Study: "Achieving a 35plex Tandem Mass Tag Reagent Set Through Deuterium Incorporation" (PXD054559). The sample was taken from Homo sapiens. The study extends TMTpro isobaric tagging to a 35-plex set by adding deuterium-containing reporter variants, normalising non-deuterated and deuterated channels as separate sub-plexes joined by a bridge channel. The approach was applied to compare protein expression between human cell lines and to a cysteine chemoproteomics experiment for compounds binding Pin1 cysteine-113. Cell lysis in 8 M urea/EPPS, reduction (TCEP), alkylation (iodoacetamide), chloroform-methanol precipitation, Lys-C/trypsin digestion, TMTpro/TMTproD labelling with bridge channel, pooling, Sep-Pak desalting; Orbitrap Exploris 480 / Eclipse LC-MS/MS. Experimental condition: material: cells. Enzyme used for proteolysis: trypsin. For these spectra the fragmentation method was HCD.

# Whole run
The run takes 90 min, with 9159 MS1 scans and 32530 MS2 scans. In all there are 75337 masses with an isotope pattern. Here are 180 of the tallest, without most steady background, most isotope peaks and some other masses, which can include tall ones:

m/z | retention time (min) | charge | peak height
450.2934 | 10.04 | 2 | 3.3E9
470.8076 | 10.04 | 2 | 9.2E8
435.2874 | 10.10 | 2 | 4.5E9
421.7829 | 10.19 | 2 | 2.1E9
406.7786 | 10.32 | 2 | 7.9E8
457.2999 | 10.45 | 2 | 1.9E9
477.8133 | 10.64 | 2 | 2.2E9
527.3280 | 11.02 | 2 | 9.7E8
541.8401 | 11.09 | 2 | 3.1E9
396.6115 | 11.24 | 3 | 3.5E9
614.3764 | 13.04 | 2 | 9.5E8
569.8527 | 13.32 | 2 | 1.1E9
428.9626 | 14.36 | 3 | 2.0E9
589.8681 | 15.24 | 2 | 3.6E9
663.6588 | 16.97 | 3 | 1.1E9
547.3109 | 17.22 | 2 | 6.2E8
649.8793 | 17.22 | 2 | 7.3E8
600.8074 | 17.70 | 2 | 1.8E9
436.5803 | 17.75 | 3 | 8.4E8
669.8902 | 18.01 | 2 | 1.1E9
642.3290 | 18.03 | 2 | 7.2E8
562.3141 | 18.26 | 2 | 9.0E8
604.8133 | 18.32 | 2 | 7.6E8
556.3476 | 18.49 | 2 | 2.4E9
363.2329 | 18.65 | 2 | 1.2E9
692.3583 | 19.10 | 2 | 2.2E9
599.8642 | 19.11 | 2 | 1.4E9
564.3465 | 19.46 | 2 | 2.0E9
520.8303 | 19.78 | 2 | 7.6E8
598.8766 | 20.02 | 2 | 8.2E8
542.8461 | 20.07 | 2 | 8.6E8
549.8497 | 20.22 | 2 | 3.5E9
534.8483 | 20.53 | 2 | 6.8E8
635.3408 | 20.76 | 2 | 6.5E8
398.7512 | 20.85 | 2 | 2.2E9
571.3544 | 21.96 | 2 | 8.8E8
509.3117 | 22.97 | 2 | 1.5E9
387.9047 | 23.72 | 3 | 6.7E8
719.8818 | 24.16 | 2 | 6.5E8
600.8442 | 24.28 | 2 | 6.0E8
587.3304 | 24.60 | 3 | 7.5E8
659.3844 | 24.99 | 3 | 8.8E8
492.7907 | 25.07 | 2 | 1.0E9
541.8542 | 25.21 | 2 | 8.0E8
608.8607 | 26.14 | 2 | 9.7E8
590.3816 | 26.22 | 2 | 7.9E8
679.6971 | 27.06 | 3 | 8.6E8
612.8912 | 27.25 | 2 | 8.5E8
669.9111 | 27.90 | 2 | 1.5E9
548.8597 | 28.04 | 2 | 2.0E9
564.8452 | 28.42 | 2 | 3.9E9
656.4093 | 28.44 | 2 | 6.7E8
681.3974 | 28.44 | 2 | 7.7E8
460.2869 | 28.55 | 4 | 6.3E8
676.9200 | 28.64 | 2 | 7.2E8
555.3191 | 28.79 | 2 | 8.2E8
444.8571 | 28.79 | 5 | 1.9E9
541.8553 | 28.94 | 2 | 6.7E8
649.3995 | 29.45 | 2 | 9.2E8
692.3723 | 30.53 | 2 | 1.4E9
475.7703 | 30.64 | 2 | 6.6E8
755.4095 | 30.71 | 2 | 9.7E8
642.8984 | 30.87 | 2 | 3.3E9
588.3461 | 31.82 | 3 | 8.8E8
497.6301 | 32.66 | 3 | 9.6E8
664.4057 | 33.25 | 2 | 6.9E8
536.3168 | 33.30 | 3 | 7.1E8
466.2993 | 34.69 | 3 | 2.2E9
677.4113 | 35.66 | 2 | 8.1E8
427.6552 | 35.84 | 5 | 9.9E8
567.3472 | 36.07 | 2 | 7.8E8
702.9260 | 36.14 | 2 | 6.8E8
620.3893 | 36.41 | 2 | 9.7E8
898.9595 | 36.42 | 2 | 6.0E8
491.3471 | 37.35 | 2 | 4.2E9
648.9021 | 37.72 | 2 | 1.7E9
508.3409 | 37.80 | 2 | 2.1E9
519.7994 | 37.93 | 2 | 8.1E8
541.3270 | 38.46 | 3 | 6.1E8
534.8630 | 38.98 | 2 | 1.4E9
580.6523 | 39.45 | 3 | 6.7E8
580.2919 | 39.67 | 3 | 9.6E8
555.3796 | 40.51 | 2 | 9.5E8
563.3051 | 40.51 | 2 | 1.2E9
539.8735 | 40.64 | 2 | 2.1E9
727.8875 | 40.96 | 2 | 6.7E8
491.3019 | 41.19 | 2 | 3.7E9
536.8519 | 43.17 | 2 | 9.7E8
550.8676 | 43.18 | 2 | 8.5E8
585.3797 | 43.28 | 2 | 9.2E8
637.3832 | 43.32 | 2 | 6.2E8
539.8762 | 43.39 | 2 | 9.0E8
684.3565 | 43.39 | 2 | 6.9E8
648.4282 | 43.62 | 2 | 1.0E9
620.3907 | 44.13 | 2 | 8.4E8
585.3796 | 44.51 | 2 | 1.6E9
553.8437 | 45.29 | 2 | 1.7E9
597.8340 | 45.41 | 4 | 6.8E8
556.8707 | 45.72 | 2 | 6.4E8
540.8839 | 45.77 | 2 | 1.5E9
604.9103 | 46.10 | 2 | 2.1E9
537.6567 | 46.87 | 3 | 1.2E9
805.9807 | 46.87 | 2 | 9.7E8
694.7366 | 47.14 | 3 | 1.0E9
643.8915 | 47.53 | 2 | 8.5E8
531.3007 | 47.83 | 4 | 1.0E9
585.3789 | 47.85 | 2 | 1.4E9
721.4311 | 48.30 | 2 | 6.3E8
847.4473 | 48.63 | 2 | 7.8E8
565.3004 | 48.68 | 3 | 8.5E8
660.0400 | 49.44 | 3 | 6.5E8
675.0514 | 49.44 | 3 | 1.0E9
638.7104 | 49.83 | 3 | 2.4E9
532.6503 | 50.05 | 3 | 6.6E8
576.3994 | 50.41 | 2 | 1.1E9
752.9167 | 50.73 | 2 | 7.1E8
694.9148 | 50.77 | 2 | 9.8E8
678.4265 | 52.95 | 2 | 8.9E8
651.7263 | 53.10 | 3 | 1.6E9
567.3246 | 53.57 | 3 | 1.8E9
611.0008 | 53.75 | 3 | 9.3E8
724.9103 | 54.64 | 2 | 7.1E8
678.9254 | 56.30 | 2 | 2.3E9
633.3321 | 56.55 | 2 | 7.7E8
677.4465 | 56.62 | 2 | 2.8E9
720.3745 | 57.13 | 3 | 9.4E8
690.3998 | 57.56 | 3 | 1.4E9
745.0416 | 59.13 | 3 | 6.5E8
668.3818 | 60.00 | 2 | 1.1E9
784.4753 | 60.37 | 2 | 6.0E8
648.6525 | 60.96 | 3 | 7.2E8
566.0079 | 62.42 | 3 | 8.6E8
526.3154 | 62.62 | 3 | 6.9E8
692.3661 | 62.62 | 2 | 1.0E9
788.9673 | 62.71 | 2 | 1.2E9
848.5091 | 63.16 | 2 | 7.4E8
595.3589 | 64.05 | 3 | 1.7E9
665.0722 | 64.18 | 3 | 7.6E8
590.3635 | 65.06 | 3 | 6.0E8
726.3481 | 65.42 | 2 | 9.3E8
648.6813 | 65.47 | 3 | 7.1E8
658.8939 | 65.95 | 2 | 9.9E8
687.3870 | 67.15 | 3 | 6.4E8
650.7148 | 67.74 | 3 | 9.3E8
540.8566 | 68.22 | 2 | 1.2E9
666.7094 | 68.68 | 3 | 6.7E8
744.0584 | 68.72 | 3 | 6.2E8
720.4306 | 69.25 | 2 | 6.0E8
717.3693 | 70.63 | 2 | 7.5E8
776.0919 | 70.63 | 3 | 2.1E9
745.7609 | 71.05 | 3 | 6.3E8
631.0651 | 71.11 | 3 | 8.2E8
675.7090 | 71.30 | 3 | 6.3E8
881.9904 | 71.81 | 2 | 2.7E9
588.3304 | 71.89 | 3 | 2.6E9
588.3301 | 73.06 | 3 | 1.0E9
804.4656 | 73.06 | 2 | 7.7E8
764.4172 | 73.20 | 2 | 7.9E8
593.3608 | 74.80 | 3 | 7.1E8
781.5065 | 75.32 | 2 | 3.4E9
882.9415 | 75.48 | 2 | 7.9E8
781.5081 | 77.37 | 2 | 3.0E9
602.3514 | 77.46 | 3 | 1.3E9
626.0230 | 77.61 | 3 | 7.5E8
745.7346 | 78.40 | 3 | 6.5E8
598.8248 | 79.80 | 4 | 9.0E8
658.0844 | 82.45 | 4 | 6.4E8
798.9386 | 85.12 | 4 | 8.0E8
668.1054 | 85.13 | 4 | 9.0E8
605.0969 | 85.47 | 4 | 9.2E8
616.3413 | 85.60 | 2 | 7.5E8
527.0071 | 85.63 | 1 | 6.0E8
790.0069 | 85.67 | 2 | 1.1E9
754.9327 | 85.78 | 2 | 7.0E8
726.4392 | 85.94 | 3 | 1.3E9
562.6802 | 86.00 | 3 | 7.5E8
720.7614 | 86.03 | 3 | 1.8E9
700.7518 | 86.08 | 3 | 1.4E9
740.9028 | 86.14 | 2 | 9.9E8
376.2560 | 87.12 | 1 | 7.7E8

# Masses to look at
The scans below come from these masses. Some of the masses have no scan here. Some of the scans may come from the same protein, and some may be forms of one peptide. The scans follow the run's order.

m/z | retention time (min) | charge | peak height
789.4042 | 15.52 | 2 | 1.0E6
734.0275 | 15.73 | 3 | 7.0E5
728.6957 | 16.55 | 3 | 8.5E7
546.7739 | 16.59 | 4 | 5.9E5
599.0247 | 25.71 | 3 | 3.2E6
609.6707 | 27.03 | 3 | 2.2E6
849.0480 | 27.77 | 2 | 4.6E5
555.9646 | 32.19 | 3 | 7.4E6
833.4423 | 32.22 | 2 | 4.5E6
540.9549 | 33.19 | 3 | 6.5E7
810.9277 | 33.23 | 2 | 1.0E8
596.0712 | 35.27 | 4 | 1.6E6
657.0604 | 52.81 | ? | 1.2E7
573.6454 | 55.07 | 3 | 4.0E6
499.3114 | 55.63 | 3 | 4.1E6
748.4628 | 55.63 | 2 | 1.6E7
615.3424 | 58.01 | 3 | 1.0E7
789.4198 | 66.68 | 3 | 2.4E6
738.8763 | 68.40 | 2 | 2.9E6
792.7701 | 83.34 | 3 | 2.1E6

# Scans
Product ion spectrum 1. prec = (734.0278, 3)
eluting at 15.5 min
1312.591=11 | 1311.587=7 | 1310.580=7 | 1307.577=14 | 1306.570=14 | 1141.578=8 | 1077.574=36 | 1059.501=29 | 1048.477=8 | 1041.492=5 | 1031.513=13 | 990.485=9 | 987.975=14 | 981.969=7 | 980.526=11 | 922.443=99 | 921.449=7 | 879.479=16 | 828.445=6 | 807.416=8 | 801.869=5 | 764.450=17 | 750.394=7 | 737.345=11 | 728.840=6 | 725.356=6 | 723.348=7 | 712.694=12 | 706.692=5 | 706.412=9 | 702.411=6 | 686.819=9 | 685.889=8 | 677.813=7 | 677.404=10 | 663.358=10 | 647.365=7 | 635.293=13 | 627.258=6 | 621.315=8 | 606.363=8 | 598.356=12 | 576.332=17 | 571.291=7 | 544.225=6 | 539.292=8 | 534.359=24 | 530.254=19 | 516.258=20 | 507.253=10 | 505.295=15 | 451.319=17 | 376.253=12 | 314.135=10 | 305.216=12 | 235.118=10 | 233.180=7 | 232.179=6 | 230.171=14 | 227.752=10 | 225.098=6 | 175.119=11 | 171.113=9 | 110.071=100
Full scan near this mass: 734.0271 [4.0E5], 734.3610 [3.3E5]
Annotated peaks:
* 451.319 = y1 +K[TMTpro]
* 598.356 = y2 +M[Oxidation]
* 828.445 = y4 +TE
* 1141.578 = y7 +PTD
* 571.291 = y7++
* 376.253 = b1 +[TMTpro]-A
* 505.295 = b2 +E
* 576.332 = b3 +A
* 663.358 = b4 +S
* 750.394 = b5 +S
* 807.416 = b6 +G
* 922.443 = b7 +D
* 1059.501 = b8 +H
* 530.254 = b8++
* 686.819 = b11++ +PTD
* 737.345 = b12++ +T
* 801.869 = b13++ +E
* 534.359 = y2-CH4SO
* 764.450 = y4-CH4SO
* 879.479 = y5-CH4SO
* 980.526 = y6-CH4SO
* 1077.574 = y7-CH4SO
* 539.292 = y7-CH4SO++
* 1041.492 = b8-H2O
* 677.813 = b11-H2O++
* 1031.513 = a8
* 712.694 = prec-CH4SO+++
* 235.118 = int. HP
* 314.135 = int. PTD
* 544.225 = int. PTDTE
* 110.071 = Imm-H
* 305.216 = tag ion
Top candidate: [TMTpro]-AEASSGDHPTDTEM[Oxidation]K[TMTpro]
Est. probability: 0.99
From: Peptidyl-prolyl cis-trans isomerase FKBP4 (FKBP4, Q02790)

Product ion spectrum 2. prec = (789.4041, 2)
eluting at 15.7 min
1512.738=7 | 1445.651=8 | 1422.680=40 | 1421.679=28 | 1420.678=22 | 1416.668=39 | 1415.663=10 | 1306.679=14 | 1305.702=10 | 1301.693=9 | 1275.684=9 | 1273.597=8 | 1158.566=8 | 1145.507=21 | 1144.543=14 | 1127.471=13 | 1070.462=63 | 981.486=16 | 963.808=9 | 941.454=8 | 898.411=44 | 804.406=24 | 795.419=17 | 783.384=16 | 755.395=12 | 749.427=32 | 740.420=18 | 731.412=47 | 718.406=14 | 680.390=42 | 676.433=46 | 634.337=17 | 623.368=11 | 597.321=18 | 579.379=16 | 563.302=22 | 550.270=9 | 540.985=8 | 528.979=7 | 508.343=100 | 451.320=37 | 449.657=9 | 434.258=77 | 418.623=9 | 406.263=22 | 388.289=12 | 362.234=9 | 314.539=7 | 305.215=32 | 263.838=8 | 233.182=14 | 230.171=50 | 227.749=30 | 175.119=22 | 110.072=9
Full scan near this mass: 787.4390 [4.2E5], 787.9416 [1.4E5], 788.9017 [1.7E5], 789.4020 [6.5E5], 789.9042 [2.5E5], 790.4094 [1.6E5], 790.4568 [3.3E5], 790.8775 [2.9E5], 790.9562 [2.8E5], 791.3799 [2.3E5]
Annotated peaks:
* 451.320 = y1 +K[TMTpro]
* 508.343 = y2 +G
* 623.368 = y3 +N[Deamidated]
* 680.390 = y4 +G
* 795.419 = y5 +D
* 981.486 = y7 +GE
* 1144.543 = y8 +Y
* 434.258 = b1 +[TMTpro]-E
* 597.321 = b2 +Y
* 783.384 = b4 +GE
* 898.411 = b5 +D
* 1070.462 = b7 +GN[Deamidated]
* 1127.471 = b8 +G
* 406.263 = a1
* 755.395 = a4
* 305.215 = tag ion
Top candidate: [TMTpro]-EYGEDGN[Deamidated]GK[TMTpro]
Est. probability: 0.99
From: Carnosine N-methyltransferase (CARNMT1, Q8N4J0)

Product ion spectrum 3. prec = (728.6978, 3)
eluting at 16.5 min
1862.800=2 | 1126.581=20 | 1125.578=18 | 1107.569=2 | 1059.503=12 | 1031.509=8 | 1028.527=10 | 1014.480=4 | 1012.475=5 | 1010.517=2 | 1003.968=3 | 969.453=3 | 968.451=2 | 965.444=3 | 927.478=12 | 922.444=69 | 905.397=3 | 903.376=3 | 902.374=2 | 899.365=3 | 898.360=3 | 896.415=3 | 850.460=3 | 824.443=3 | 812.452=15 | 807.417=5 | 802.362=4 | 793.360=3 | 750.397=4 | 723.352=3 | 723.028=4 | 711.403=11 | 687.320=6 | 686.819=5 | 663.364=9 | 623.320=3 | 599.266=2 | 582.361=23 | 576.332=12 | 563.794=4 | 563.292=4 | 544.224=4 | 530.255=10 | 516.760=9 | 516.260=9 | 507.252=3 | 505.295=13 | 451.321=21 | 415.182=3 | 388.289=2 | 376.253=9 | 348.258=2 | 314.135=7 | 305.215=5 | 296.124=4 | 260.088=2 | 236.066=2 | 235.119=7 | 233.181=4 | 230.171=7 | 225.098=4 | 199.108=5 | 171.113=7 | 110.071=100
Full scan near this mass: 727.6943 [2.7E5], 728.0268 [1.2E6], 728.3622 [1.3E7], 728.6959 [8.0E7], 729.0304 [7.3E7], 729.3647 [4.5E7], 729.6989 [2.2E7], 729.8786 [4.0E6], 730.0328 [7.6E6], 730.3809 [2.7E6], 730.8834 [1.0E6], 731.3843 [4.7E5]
Compared with scan 1, this peptide measures about 15.99 Da lighter. The peaks in common include scan 1's b4, b5, b6, b7, b8, b8++, b11++ and y1. Shifted by that mass, divided by the ion's charge: scan 1's y2 to 582.361, y4 to 812.452, y7 to 1125.578, y7++ to 563.292.
Annotated peaks:
* 451.321 = y1 +K[TMTpro]
* 582.361 = y2 +M
* 711.403 = y3 +E
* 812.452 = y4 +T
* 927.478 = y5 +D
* 1028.527 = y6 +T
* 1125.578 = y7 +P
* 563.292 = y7++
* 376.253 = b1 +[TMTpro]-A
* 505.295 = b2 +E
* 576.332 = b3 +A
* 663.364 = b4 +S
* 750.397 = b5 +S
* 807.417 = b6 +G
* 922.444 = b7 +D
* 1059.503 = b8 +H
* 530.255 = b8++
* 686.819 = b11++ +PTD
* 1010.517 = y6-H2O
* 1107.569 = y7-H2O
* 348.258 = a1
* 1031.509 = a8
* 723.028 = prec-NH3+++
* 171.113 = int. PT-CO
* 199.108 = int. PT
* 235.119 = int. HP
* 260.088 = int. SGD
* 296.124 = int. PTD-H2O
* 314.135 = int. PTD
* 415.182 = int. PTDT
* 544.224 = int. PTDTE
* 110.071 = Imm-H
* 305.215 = tag ion
* 563.794 = y7++ isotope
* 687.320 = b11++ isotope
* 1126.581 = y7 isotope
Top candidate: [TMTpro]-AEASSGDHPTDTEMK[TMTpro]
Est. probability: 0.99
From: Peptidyl-prolyl cis-trans isomerase FKBP4 (FKBP4, Q02790)

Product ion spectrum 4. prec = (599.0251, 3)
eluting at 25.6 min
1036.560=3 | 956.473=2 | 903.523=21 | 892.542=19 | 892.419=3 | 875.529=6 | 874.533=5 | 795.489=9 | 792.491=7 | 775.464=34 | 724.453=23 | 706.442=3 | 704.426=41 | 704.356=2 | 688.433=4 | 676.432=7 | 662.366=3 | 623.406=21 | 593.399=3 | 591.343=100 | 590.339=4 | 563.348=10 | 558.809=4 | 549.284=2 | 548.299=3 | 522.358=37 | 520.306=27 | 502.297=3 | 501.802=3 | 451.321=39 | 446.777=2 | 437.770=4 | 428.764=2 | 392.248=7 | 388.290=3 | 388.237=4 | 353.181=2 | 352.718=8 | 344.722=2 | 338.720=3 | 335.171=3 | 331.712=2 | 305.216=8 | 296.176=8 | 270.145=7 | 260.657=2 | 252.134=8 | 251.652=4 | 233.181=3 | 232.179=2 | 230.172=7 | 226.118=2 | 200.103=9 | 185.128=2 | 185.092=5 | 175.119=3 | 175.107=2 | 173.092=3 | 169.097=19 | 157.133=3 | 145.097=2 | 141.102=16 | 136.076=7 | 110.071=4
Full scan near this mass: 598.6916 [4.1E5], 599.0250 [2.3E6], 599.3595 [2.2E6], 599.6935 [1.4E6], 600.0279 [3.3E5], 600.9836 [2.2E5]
Annotated peaks:
* 451.321 = y1 +K[TMTpro]
* 522.358 = y2 +A
* 623.406 = y3 +T
* 724.453 = y4 +T
* 795.489 = y5 +A
* 892.542 = y6 +P
* 446.777 = y6++
* 392.248 = b1 +[TMTpro]-S
* 520.306 = b2 +Q
* 591.343 = b3 +A
* 704.426 = b4 +I
* 775.464 = b5 +A
* 903.523 = b6 +Q
* 706.442 = y4-H2O
* 874.533 = y6-H2O
* 437.770 = y6-H2O++
* 501.802 = y7-H2O++
* 502.297 = b2-H2O
* 563.348 = a3
* 676.432 = a4
* 875.529 = a6
* 141.102 = int. PA-CO
* 145.097 = int. AT-CO
* 157.133 = int. AI-CO
* 169.097 = int. PA
* 173.092 = int. AT
* 185.128 = int. AI
* 200.103 = int. QA
* 226.118 = int. QP
* 252.134 = int. PAT-H2O
* 270.145 = int. PAT
* 305.216 = tag ion
Top candidate: [TMTpro]-SQAIAQPATTAK[TMTpro]
Est. probability: 0.99
From: Alpha-ketoglutarate-dependent dioxygenase alkB homolog 3 (ALKBH3, Q96Q83)

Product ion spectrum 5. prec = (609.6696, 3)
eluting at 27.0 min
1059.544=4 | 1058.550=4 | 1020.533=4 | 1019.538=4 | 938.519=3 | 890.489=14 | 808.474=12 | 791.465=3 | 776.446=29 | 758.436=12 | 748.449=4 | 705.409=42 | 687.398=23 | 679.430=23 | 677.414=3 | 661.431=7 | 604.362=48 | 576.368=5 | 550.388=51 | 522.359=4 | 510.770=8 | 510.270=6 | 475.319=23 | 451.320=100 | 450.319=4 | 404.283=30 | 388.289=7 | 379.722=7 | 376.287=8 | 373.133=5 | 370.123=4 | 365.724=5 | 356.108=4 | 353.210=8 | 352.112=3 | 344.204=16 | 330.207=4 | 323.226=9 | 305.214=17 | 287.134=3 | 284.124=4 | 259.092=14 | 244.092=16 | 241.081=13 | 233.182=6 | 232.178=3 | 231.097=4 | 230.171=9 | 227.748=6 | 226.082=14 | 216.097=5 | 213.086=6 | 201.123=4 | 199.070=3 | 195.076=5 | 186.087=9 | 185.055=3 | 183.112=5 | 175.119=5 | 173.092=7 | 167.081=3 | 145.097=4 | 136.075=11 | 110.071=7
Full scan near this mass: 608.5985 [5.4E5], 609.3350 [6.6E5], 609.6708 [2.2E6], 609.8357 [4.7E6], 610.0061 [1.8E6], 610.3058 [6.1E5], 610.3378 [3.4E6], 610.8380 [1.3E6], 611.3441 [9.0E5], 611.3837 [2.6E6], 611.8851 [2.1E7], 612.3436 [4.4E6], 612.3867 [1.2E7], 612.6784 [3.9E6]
Annotated peaks:
* 451.320 = y1 +K[TMTpro]
* 550.388 = y2 +V
* 679.430 = y3 +E
* 808.474 = y4 +E
* 404.283 = b1 +[TMTpro]-V
* 475.319 = b2 +A
* 604.362 = b3 +E
* 705.409 = b4 +T
* 776.446 = b5 +A
* 890.489 = b6 +N
* 1019.538 = b7 +E
* 687.398 = b4-H2O
* 758.436 = b5-H2O
* 376.287 = a1
* 576.368 = a3
* 677.414 = a4
* 748.449 = a5
* 145.097 = int. TA-CO
* 173.092 = int. TA
* 186.087 = int. AN
* 213.086 = int. ET-H2O
* 216.097 = int. NE-CO
* 226.082 = int. NE-H2O
* 231.097 = int. ET
* 241.081 = int. EE-H2O
* 244.092 = int. NE
* 259.092 = int. EE
* 287.134 = int. TAN
* 373.133 = int. NEE
* 305.214 = tag ion
* 1020.533 = b7 isotope
Top candidate: [TMTpro]-VAETANEEEVK[TMTpro]
Est. probability: 0.99
From: ATP-binding cassette sub-family E member 1 (ABCE1, P61221)

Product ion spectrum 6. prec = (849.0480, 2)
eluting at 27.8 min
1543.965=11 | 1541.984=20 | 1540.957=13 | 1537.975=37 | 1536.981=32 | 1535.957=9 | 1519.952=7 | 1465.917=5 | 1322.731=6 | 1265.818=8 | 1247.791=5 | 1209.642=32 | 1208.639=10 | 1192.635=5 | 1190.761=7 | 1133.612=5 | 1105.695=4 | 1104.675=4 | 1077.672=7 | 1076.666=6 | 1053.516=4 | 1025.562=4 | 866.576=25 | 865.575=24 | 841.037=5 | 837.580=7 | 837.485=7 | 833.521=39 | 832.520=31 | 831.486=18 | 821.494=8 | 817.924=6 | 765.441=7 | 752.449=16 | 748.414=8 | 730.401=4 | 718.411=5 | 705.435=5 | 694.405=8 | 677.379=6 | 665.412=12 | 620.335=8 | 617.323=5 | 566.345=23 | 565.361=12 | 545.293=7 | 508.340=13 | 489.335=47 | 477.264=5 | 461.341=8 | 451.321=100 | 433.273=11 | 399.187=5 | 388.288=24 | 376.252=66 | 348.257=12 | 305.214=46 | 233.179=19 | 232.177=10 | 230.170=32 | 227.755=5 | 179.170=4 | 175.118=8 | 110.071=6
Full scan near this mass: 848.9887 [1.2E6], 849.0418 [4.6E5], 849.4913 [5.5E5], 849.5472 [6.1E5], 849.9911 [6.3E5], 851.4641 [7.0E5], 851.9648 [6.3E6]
Annotated peaks:
* 451.321 = y1 +K[TMTpro]
* 508.340 = y2 +G
* 832.520 = y5 +PNL
* 433.273 = b1 +[TMTpro]-Q
* 865.575 = b2 +K[TMTpro]
* 1076.666 = b4 +PN
* 1247.791 = y6-NH3
* 837.580 = a2
* 305.214 = tag ion
* 866.576 = b2 isotope
* 1077.672 = b4 isotope
Top candidate: [TMTpro]-QK[TMTpro]PNLGK[TMTpro]
Est. probability: 0.95
From: ATP-binding cassette sub-family E member 1 (ABCE1, P61221)

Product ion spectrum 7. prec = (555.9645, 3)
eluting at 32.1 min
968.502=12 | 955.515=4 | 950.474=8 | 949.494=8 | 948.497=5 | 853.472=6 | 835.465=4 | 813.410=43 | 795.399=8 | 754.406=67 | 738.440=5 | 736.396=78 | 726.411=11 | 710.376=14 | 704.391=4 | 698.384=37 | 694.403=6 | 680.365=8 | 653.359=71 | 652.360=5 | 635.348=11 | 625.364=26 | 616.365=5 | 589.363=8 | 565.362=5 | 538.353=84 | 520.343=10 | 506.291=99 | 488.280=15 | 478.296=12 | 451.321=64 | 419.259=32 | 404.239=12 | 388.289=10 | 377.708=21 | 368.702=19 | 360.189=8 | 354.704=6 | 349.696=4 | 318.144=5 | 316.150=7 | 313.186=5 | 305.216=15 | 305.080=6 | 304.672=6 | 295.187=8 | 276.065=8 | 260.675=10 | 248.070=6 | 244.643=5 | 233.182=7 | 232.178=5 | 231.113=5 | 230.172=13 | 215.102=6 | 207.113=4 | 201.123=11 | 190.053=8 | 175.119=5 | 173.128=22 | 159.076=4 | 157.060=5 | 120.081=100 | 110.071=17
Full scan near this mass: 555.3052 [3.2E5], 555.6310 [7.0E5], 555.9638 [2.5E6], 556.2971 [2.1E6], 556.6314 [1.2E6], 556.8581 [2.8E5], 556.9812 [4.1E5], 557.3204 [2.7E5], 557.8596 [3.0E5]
Annotated peaks:
* 451.321 = y1 +K[TMTpro]
* 538.353 = y2 +S
* 698.384 = y3 +C[Carbamidomethyl]
* 349.696 = y3++
* 813.410 = y4 +D
* 419.259 = b1 +[TMTpro]-N
* 506.291 = b2 +S
* 653.359 = b3 +F
* 754.406 = b4 +T
* 853.472 = b5 +V
* 968.502 = b6 +D
* 520.343 = y2-H2O
* 260.675 = y2-H2O++
* 795.399 = y4-H2O
* 488.280 = b2-H2O
* 635.348 = b3-H2O
* 736.396 = b4-H2O
* 835.465 = b5-H2O
* 478.296 = a2
* 625.364 = a3
* 726.411 = a4
* 173.128 = int. TV-CO
* 201.123 = int. TV
* 215.102 = int. VD
* 248.070 = int. C[Carbamidomethyl]S
* 276.065 = int. DC[Carbamidomethyl]
* 316.150 = int. TVD
* 120.081 = Imm-F
* 305.216 = tag ion
Top candidate: [TMTpro]-NSFTVDC[Carbamidomethyl]SK[TMTpro]
Est. probability: 0.99
From: Filamin-C (FLNC, Q14315)

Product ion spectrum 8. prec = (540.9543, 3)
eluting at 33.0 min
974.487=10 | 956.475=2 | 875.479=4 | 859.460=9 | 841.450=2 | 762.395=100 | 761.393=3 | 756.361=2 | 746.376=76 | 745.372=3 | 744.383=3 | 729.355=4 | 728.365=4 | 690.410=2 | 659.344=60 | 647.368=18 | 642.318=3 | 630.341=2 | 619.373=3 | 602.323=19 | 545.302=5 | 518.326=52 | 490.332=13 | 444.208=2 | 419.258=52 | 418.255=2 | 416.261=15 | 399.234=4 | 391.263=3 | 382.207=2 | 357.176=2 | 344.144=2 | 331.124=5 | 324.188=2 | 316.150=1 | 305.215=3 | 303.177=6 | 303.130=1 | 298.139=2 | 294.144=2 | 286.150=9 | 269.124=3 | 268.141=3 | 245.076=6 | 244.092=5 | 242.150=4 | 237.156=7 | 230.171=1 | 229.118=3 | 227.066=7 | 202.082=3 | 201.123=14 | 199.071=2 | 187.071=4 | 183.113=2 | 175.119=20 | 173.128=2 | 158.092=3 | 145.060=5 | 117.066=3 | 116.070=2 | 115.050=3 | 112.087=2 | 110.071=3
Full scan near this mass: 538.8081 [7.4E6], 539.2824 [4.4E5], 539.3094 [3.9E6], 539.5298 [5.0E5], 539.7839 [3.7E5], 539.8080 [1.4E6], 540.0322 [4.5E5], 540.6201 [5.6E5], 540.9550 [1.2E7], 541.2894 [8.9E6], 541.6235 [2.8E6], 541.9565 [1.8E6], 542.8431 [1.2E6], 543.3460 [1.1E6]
Annotated peaks:
* 175.119 = y1 +R
* 303.177 = y2 +Q
* 416.261 = y3 +L
* 545.302 = y4 +E
* 602.323 = y5 +G
* 659.344 = y6 +G
* 746.376 = y7 +S
* 859.460 = y8 +L
* 974.487 = y9 +D
* 419.258 = b1 +[TMTpro]-N
* 518.326 = b2 +V
* 647.368 = b3 +E
* 762.395 = b4 +D
* 875.479 = b5 +L
* 158.092 = y1-NH3
* 286.150 = y2-NH3
* 399.234 = y3-NH3
* 642.318 = y6-NH3
* 728.365 = y7-H2O
* 729.355 = y7-NH3
* 841.450 = y8-H2O
* 956.475 = y9-H2O
* 630.341 = b3-NH3
* 744.383 = b4-H2O
* 745.372 = b4-NH3
* 391.263 = a1
* 490.332 = a2
* 619.373 = a3
* 115.050 = int. GG
* 117.066 = int. SG-CO
* 145.060 = int. SG
* 173.128 = int. LS-CO
* 183.113 = int. LS-H2O
* 187.071 = int. GE
* 201.123 = int. LS
* 202.082 = int. SGG
* 227.066 = int. ED-H2O
* 229.118 = int. VE
* 242.150 = int. LQ
* 244.092 = int. GGE
* 245.076 = int. ED
* 298.139 = int. DLS-H2O
* 316.150 = int. DLS
* 331.124 = int. SGGE
* 344.144 = int. VED
* 357.176 = int. GGEL
* 112.087 = Imm-R-NH3
* 305.215 = tag ion
Top candidate: [TMTpro]-NVEDLSGGELQR
Est. probability: 0.99
From: ATP-binding cassette sub-family E member 1 (ABCE1, P61221)

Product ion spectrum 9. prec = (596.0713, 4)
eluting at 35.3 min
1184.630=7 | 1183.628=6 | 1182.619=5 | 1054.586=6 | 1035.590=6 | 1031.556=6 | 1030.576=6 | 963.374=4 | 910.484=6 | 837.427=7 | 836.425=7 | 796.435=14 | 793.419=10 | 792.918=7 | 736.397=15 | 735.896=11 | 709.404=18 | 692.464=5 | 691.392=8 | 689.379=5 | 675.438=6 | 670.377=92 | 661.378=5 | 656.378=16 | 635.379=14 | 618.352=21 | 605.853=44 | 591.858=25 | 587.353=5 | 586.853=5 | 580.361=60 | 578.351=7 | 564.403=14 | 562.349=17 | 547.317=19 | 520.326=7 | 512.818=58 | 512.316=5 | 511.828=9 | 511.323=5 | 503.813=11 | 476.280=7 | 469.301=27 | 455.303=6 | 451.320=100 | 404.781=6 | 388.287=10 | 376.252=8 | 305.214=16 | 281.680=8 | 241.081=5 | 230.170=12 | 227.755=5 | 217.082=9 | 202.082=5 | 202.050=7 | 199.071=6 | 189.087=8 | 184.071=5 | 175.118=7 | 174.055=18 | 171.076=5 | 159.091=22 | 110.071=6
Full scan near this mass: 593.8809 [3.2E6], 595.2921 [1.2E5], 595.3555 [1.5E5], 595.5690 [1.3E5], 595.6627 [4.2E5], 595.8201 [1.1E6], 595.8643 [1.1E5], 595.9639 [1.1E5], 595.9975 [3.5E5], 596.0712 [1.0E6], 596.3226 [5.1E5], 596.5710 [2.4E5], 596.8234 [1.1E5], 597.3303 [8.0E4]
Annotated peaks:
* 451.320 = y1 +K[TMTpro]
* 580.361 = y2 +E
* 709.404 = y3 +E
* 796.435 = y4 +S
* 910.484 = y5 +N
* 376.252 = b1 +[TMTpro]-A
* 404.781 = b2++ +K[TMTpro]
* 469.301 = b3++ +E
* 512.818 = b4++ +S
* 605.853 = b5++ +W
* 670.377 = b6++ +E
* 735.896 = b7++ +M
* 792.918 = b8++ +N
* 562.349 = y2-H2O
* 281.680 = y2-H2O++
* 691.392 = y3-H2O
* 503.813 = b4-H2O++
* 661.378 = b6-H2O++
* 184.071 = int. NS-H2O
* 189.087 = int. ES-CO
* 199.071 = int. ES-H2O
* 202.082 = int. NS
* 217.082 = int. ES
* 159.091 = Imm-W
* 305.214 = tag ion
* 736.397 = b7++ isotope
* 793.419 = b8++ isotope
Top candidate: [TMTpro]-AK[TMTpro]ESWEMNSEEK[TMTpro] at M+1
Est. probability: 0.99
From: Peptidyl-prolyl cis-trans isomerase FKBP4 (FKBP4, Q02790)

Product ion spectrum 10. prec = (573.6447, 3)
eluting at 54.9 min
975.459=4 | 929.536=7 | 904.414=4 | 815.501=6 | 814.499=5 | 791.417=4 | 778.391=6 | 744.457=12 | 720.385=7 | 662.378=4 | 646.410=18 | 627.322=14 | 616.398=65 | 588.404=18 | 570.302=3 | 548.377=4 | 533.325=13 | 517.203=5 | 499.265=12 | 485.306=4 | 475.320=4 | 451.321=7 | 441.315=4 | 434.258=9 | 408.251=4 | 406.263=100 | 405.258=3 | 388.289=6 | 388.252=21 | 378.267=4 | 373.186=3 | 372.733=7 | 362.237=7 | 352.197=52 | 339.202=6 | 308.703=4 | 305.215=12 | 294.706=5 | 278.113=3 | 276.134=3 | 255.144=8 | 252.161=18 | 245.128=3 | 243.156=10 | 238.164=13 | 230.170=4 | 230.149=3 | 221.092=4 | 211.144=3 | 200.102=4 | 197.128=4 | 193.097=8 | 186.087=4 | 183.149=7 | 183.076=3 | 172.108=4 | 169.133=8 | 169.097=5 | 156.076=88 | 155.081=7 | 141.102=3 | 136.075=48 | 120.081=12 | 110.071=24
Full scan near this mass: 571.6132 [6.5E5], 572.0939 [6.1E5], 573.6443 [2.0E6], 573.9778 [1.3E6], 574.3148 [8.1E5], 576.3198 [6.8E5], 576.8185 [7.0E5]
Annotated peaks:
* 156.076 = y1 +H
* 255.144 = y2 +V
* 352.197 = y3 +P
* 499.265 = y4 +F
* 570.302 = y5 +A
* 627.322 = y6 +G
* 975.459 = y10
* 406.263 = b1 +[TMTpro]-T
* 616.398 = b3 +PI
* 744.457 = b4 +Q
* 815.501 = b5 +A
* 929.536 = b7 +GG
* 485.306 = b2-H2O
* 378.267 = a1
* 475.320 = a2
* 588.404 = a3
* 169.133 = int. PV-CO
* 172.108 = int. QA-CO
* 183.149 = int. PI-CO
* 186.087 = int. AGG
* 193.097 = int. GY-CO
* 197.128 = int. PV
* 200.102 = int. QA
* 211.144 = int. PI
* 221.092 = int. GY
* 245.128 = int. FP
* 276.134 = int. GAF
* 278.113 = int. GGY
* 339.202 = int. PIQ
* 373.186 = int. GAFP
* 110.071 = Imm-H
* 120.081 = Imm-F
* 136.075 = Imm-Y
* 305.215 = tag ion
Top candidate: [TMTpro]-TPIQAGGYGAFPVH
Est. probability: 0.99
From: Serine/threonine-protein kinase B-raf (BRAF, P15056)

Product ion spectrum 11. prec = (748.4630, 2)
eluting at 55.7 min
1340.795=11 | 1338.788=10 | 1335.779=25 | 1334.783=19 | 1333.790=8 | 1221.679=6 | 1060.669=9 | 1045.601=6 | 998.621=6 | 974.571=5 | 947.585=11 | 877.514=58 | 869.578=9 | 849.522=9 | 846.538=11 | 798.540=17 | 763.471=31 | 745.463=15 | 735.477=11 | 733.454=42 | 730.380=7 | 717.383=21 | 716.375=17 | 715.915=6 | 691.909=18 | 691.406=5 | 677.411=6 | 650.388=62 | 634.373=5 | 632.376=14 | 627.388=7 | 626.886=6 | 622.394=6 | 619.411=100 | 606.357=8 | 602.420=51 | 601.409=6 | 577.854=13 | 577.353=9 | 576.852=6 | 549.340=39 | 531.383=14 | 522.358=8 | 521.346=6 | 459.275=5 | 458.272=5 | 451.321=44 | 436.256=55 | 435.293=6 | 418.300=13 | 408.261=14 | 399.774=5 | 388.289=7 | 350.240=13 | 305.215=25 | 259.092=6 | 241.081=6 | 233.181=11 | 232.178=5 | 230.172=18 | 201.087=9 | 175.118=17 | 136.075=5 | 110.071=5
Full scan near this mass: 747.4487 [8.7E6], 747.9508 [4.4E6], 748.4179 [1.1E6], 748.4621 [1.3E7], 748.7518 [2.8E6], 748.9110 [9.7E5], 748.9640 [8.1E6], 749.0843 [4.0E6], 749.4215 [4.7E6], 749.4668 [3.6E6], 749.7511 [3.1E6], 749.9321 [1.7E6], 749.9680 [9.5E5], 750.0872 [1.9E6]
Annotated peaks:
* 451.321 = y1 +K[TMTpro]
* 522.358 = y2 +A
* 619.411 = y3 +P
* 733.454 = y4 +N
* 846.538 = y5 +I
* 947.585 = y6 +T
* 1060.669 = y7 +L
* 436.256 = b1 +[TMTpro]-M
* 549.340 = b2 +L
* 650.388 = b3 +T
* 763.471 = b4 +I
* 877.514 = b5 +N
* 974.571 = b6 +P
* 1045.601 = b7 +A
* 632.376 = b3-H2O
* 745.463 = b4-H2O
* 408.261 = a1
* 521.346 = a2
* 622.394 = a3
* 735.477 = a4
* 849.522 = a5
* 305.215 = tag ion
Top candidate: [TMTpro]-MLTINPAK[TMTpro]
Est. probability: 0.99
From: Calcium/calmodulin-dependent protein kinase type II subunit delta (CAMK2D, Q13557) (or a close relative)

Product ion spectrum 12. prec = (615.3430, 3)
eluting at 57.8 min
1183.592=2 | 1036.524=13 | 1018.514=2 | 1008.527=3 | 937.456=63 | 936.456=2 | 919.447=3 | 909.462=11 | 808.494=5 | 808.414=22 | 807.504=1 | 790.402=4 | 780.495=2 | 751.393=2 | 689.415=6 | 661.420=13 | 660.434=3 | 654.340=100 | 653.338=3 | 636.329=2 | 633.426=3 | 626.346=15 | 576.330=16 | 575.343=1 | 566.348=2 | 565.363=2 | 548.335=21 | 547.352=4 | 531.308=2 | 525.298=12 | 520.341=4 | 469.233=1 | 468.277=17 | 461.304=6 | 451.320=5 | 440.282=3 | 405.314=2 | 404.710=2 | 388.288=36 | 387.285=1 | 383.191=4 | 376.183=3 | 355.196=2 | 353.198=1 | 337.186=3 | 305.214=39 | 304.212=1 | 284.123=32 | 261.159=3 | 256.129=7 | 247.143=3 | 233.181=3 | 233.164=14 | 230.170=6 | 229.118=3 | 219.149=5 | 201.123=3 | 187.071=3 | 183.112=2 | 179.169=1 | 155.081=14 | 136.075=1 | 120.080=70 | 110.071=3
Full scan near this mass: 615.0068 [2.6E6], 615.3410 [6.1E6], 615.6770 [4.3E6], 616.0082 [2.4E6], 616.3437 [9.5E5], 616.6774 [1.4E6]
Annotated peaks:
* 451.320 = y1 +K[TMTpro]
* 548.335 = y2 +N[Ammonia-loss]
* 661.420 = y3 +I
* 808.494 = y4 +F
* 468.277 = b1 +[TMTpro]-Y
* 525.298 = b2 +G
* 654.340 = b3 +E
* 751.393 = b4 +P
* 808.414 = b5 +G
* 937.456 = b6 +E
* 1036.524 = b7 +V
* 1183.592 = b8 +F
* 531.308 = y2-NH3
* 636.329 = b3-H2O
* 790.402 = b5-H2O
* 919.447 = b6-H2O
* 1018.514 = b7-H2O
* 440.282 = a1
* 626.346 = a3
* 909.462 = a6
* 1008.527 = a7
* 155.081 = int. PG
* 187.071 = int. GE
* 201.123 = int. EV-CO
* 219.149 = int. VF-CO
* 229.118 = int. EV
* 233.164 = int. FI-CO
* 247.143 = int. VF
* 261.159 = int. FI
* 284.123 = int. GEP
* 376.183 = int. EVF
* 383.191 = int. PGEV
* 120.080 = Imm-F
* 136.075 = Imm-Y
* 305.214 = tag ion
Top candidate: [TMTpro]-YGEPGEVFIN[Ammonia-loss]K[TMTpro]
Est. probability: 0.75
From: Splicing factor, proline- and glutamine-rich (SFPQ, P23246), if the peptide is right

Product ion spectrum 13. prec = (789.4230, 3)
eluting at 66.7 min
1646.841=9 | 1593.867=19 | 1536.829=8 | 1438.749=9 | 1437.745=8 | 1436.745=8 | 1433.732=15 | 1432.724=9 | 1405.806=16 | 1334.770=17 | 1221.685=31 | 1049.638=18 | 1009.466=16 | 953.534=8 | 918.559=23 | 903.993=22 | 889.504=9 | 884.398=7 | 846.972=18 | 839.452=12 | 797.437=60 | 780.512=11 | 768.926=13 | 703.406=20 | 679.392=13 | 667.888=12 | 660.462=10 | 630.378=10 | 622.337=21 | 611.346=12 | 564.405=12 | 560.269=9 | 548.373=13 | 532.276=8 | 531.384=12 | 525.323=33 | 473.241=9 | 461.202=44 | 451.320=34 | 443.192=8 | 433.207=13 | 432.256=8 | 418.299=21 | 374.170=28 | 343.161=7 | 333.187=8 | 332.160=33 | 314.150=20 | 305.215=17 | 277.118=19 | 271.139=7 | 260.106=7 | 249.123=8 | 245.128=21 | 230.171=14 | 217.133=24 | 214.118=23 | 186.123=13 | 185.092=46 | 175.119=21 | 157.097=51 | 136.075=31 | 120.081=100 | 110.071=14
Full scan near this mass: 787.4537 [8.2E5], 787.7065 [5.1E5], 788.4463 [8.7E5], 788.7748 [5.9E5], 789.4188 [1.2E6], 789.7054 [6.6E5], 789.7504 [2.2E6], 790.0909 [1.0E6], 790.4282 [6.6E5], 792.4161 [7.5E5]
Annotated peaks:
* 175.119 = y1 +R
* 333.187 = y3 +SA
* 432.256 = y4 +V
* 1049.638 = y7 +ANK[TMTpro]
* 525.323 = y7++
* 1221.685 = y9 +GD
* 611.346 = y9++
* 1334.770 = y10 +L
* 667.888 = y10++
* 1405.806 = y11 +A
* 703.406 = y11++
* 768.926 = y12++ +M
* 1593.867 = y13 +G
* 797.437 = y13++
* 846.972 = y14++ +V
* 903.993 = y15++ +N
* 953.534 = y16++ +V
* 185.092 = b2 +SP
* 332.160 = b3 +F
* 461.202 = b4 +E
* 560.269 = b5 +V
* 314.150 = b3-H2O
* 443.192 = b4-H2O
* 157.097 = a2
* 433.207 = a4
* 532.276 = a5
* 186.123 = int. VN-CO
* 214.118 = int. VN
* 217.133 = int. PF-CO
* 245.128 = int. PF
* 249.123 = int. FE-CO
* 260.106 = int. GMA
* 271.139 = int. NVG
* 277.118 = int. FE
* 343.161 = int. EVN
* 374.170 = int. PFE
* 473.241 = int. PFEV
* 120.081 = Imm-F
* 305.215 = tag ion
Top candidate: SPFEVNVGMALGDANK[TMTpro]VSAR
Est. probability: 0.99
From: Filamin-C (FLNC, Q14315)

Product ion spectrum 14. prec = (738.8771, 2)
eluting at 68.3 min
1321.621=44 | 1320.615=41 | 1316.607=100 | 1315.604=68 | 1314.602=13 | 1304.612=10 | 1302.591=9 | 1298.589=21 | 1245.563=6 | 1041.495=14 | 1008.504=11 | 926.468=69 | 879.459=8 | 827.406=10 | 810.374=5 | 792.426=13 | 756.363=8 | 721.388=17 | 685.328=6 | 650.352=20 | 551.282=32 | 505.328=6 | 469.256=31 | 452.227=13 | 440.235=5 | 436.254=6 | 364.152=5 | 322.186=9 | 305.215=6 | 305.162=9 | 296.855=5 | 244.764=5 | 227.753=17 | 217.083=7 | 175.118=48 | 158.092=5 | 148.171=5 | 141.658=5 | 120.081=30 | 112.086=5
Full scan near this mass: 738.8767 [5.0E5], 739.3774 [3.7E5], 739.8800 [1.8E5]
Annotated peaks:
* 175.118 = y1 +R
* 322.186 = y2 +F
* 469.256 = y3 +F
* 685.328 = y5 +SE
* 756.363 = y6 +A
* 827.406 = y7 +A
* 926.468 = y8 +V
* 1041.495 = y9 +D
* 436.254 = b1 +[TMTpro]-M
* 551.282 = b2 +D
* 650.352 = b3 +V
* 721.388 = b4 +A
* 792.426 = b5 +A
* 879.459 = b6 +S
* 1008.504 = b7 +E
* 158.092 = y1-NH3
* 305.162 = y2-NH3
* 452.227 = y3-NH3
* 810.374 = y7-NH3
* 217.083 = int. SE
* 364.152 = int. SEF
* 112.086 = Imm-R-NH3
* 120.081 = Imm-F
* 305.215 = tag ion
Top candidate: [TMTpro]-MDVAASEFFR
Est. probability: 0.99
From: Alpha-enolase (ENO1, P06733)

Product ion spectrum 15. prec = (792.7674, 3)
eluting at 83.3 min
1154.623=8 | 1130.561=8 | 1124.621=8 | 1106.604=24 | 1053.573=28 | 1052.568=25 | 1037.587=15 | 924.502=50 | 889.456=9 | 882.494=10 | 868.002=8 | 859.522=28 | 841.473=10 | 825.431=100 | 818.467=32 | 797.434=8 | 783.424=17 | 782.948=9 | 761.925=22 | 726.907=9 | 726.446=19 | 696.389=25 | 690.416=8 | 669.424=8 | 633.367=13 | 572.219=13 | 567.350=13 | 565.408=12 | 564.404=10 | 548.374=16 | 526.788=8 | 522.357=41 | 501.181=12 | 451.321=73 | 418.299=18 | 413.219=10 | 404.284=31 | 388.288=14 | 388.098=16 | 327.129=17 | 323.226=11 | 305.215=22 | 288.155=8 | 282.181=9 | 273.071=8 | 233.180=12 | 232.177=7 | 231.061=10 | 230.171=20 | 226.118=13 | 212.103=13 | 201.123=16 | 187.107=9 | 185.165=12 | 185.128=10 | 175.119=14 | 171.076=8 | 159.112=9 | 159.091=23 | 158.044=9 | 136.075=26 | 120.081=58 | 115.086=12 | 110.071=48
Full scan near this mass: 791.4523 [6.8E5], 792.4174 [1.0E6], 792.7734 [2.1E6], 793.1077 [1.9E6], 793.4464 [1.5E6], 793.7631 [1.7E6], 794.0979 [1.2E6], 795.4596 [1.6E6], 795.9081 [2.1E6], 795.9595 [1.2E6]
Annotated peaks:
* 451.321 = y1 +K[TMTpro]
* 522.357 = y2 +A
* 669.424 = y3 +F
* 726.446 = y4 +G
* 841.473 = y5 +D
* 1052.568 = y7 +PN
* 526.788 = y7++
* 726.907 = y11++
* 404.284 = b1 +[TMTpro]-V
* 567.350 = b2 +Y
* 696.389 = b3 +E
* 825.431 = b4 +E
* 924.502 = b5 +V
* 1037.587 = b6 +L
* 1124.621 = b7 +S
* 1106.604 = b7-H2O
* 797.434 = a4
* 159.112 = int. SV-CO
* 187.107 = int. SV
* 201.123 = int. LS
* 212.103 = int. PN
* 288.155 = int. SVT
* 327.129 = int. PND
* 120.081 = Imm-F
* 136.075 = Imm-Y
* 305.215 = tag ion
* 1053.573 = y7 isotope
Top candidate: [TMTpro]-VYEEVLSVTPNDGFAK[TMTpro]
Est. probability: 0.99
From: Aspartyl/asparaginyl beta-hydroxylase (ASPH, Q12797)

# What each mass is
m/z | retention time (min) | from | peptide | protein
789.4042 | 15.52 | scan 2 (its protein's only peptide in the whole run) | [TMTpro]-EYGEDGN[Deamidated]GK[TMTpro] | CARNMT1 (rests on one peptide)
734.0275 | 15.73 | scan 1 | [TMTpro]-AEASSGDHPTDTEM[Oxidation]K[TMTpro] | FKBP4
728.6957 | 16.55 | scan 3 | [TMTpro]-AEASSGDHPTDTEMK[TMTpro] | FKBP4
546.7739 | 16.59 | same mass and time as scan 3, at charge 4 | [TMTpro]-AEASSGDHPTDTEMK[TMTpro] | FKBP4
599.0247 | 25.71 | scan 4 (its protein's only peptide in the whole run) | [TMTpro]-SQAIAQPATTAK[TMTpro] | ALKBH3 (rests on one peptide)
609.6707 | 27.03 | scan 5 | [TMTpro]-VAETANEEEVK[TMTpro] | ABCE1
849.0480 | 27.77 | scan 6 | [TMTpro]-QK[TMTpro]PNLGK[TMTpro] | ABCE1
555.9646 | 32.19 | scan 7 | [TMTpro]-NSFTVDC[Carbamidomethyl]SK[TMTpro] | FLNC
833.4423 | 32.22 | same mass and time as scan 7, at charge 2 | [TMTpro]-NSFTVDC[Carbamidomethyl]SK[TMTpro] | FLNC
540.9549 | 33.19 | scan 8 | [TMTpro]-NVEDLSGGELQR | ABCE1
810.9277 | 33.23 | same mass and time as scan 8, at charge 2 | [TMTpro]-NVEDLSGGELQR | ABCE1
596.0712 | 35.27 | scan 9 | [TMTpro]-AK[TMTpro]ESWEMNSEEK[TMTpro] at M+1 | FKBP4
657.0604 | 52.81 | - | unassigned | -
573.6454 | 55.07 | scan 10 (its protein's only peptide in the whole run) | [TMTpro]-TPIQAGGYGAFPVH | BRAF (rests on one peptide)
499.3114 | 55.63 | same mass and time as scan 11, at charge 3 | [TMTpro]-MLTINPAK[TMTpro] | CAMK2D (or a close relative)
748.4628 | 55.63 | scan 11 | [TMTpro]-MLTINPAK[TMTpro] | CAMK2D (or a close relative)
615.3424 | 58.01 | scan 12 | [TMTpro]-YGEPGEVFIN[Ammonia-loss]K[TMTpro] (uncertain) | SFPQ, if the peptide is right
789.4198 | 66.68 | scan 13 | SPFEVNVGMALGDANK[TMTpro]VSAR | FLNC
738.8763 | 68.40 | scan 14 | [TMTpro]-MDVAASEFFR | ENO1
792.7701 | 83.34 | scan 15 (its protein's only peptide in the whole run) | [TMTpro]-VYEEVLSVTPNDGFAK[TMTpro] | ASPH (rests on one peptide)

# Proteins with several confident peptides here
- Scans 1, 3 and 9: 2 peptides of Peptidyl-prolyl cis-trans isomerase FKBP4 (FKBP4, Q02790). These scans cover residues 255-266 and 427-441 of its 459 residues.
- Scans 5, 6 and 8: 3 peptides of ATP-binding cassette sub-family E member 1 (ABCE1, P61221). These scans cover residues 127-133, 213-224 and 333-343 of its 599 residues.
- Scans 7 and 13: 2 peptides of Filamin-C (FLNC, Q14315). These scans cover residues 362-381 and 2654-2662 of its 2725 residues.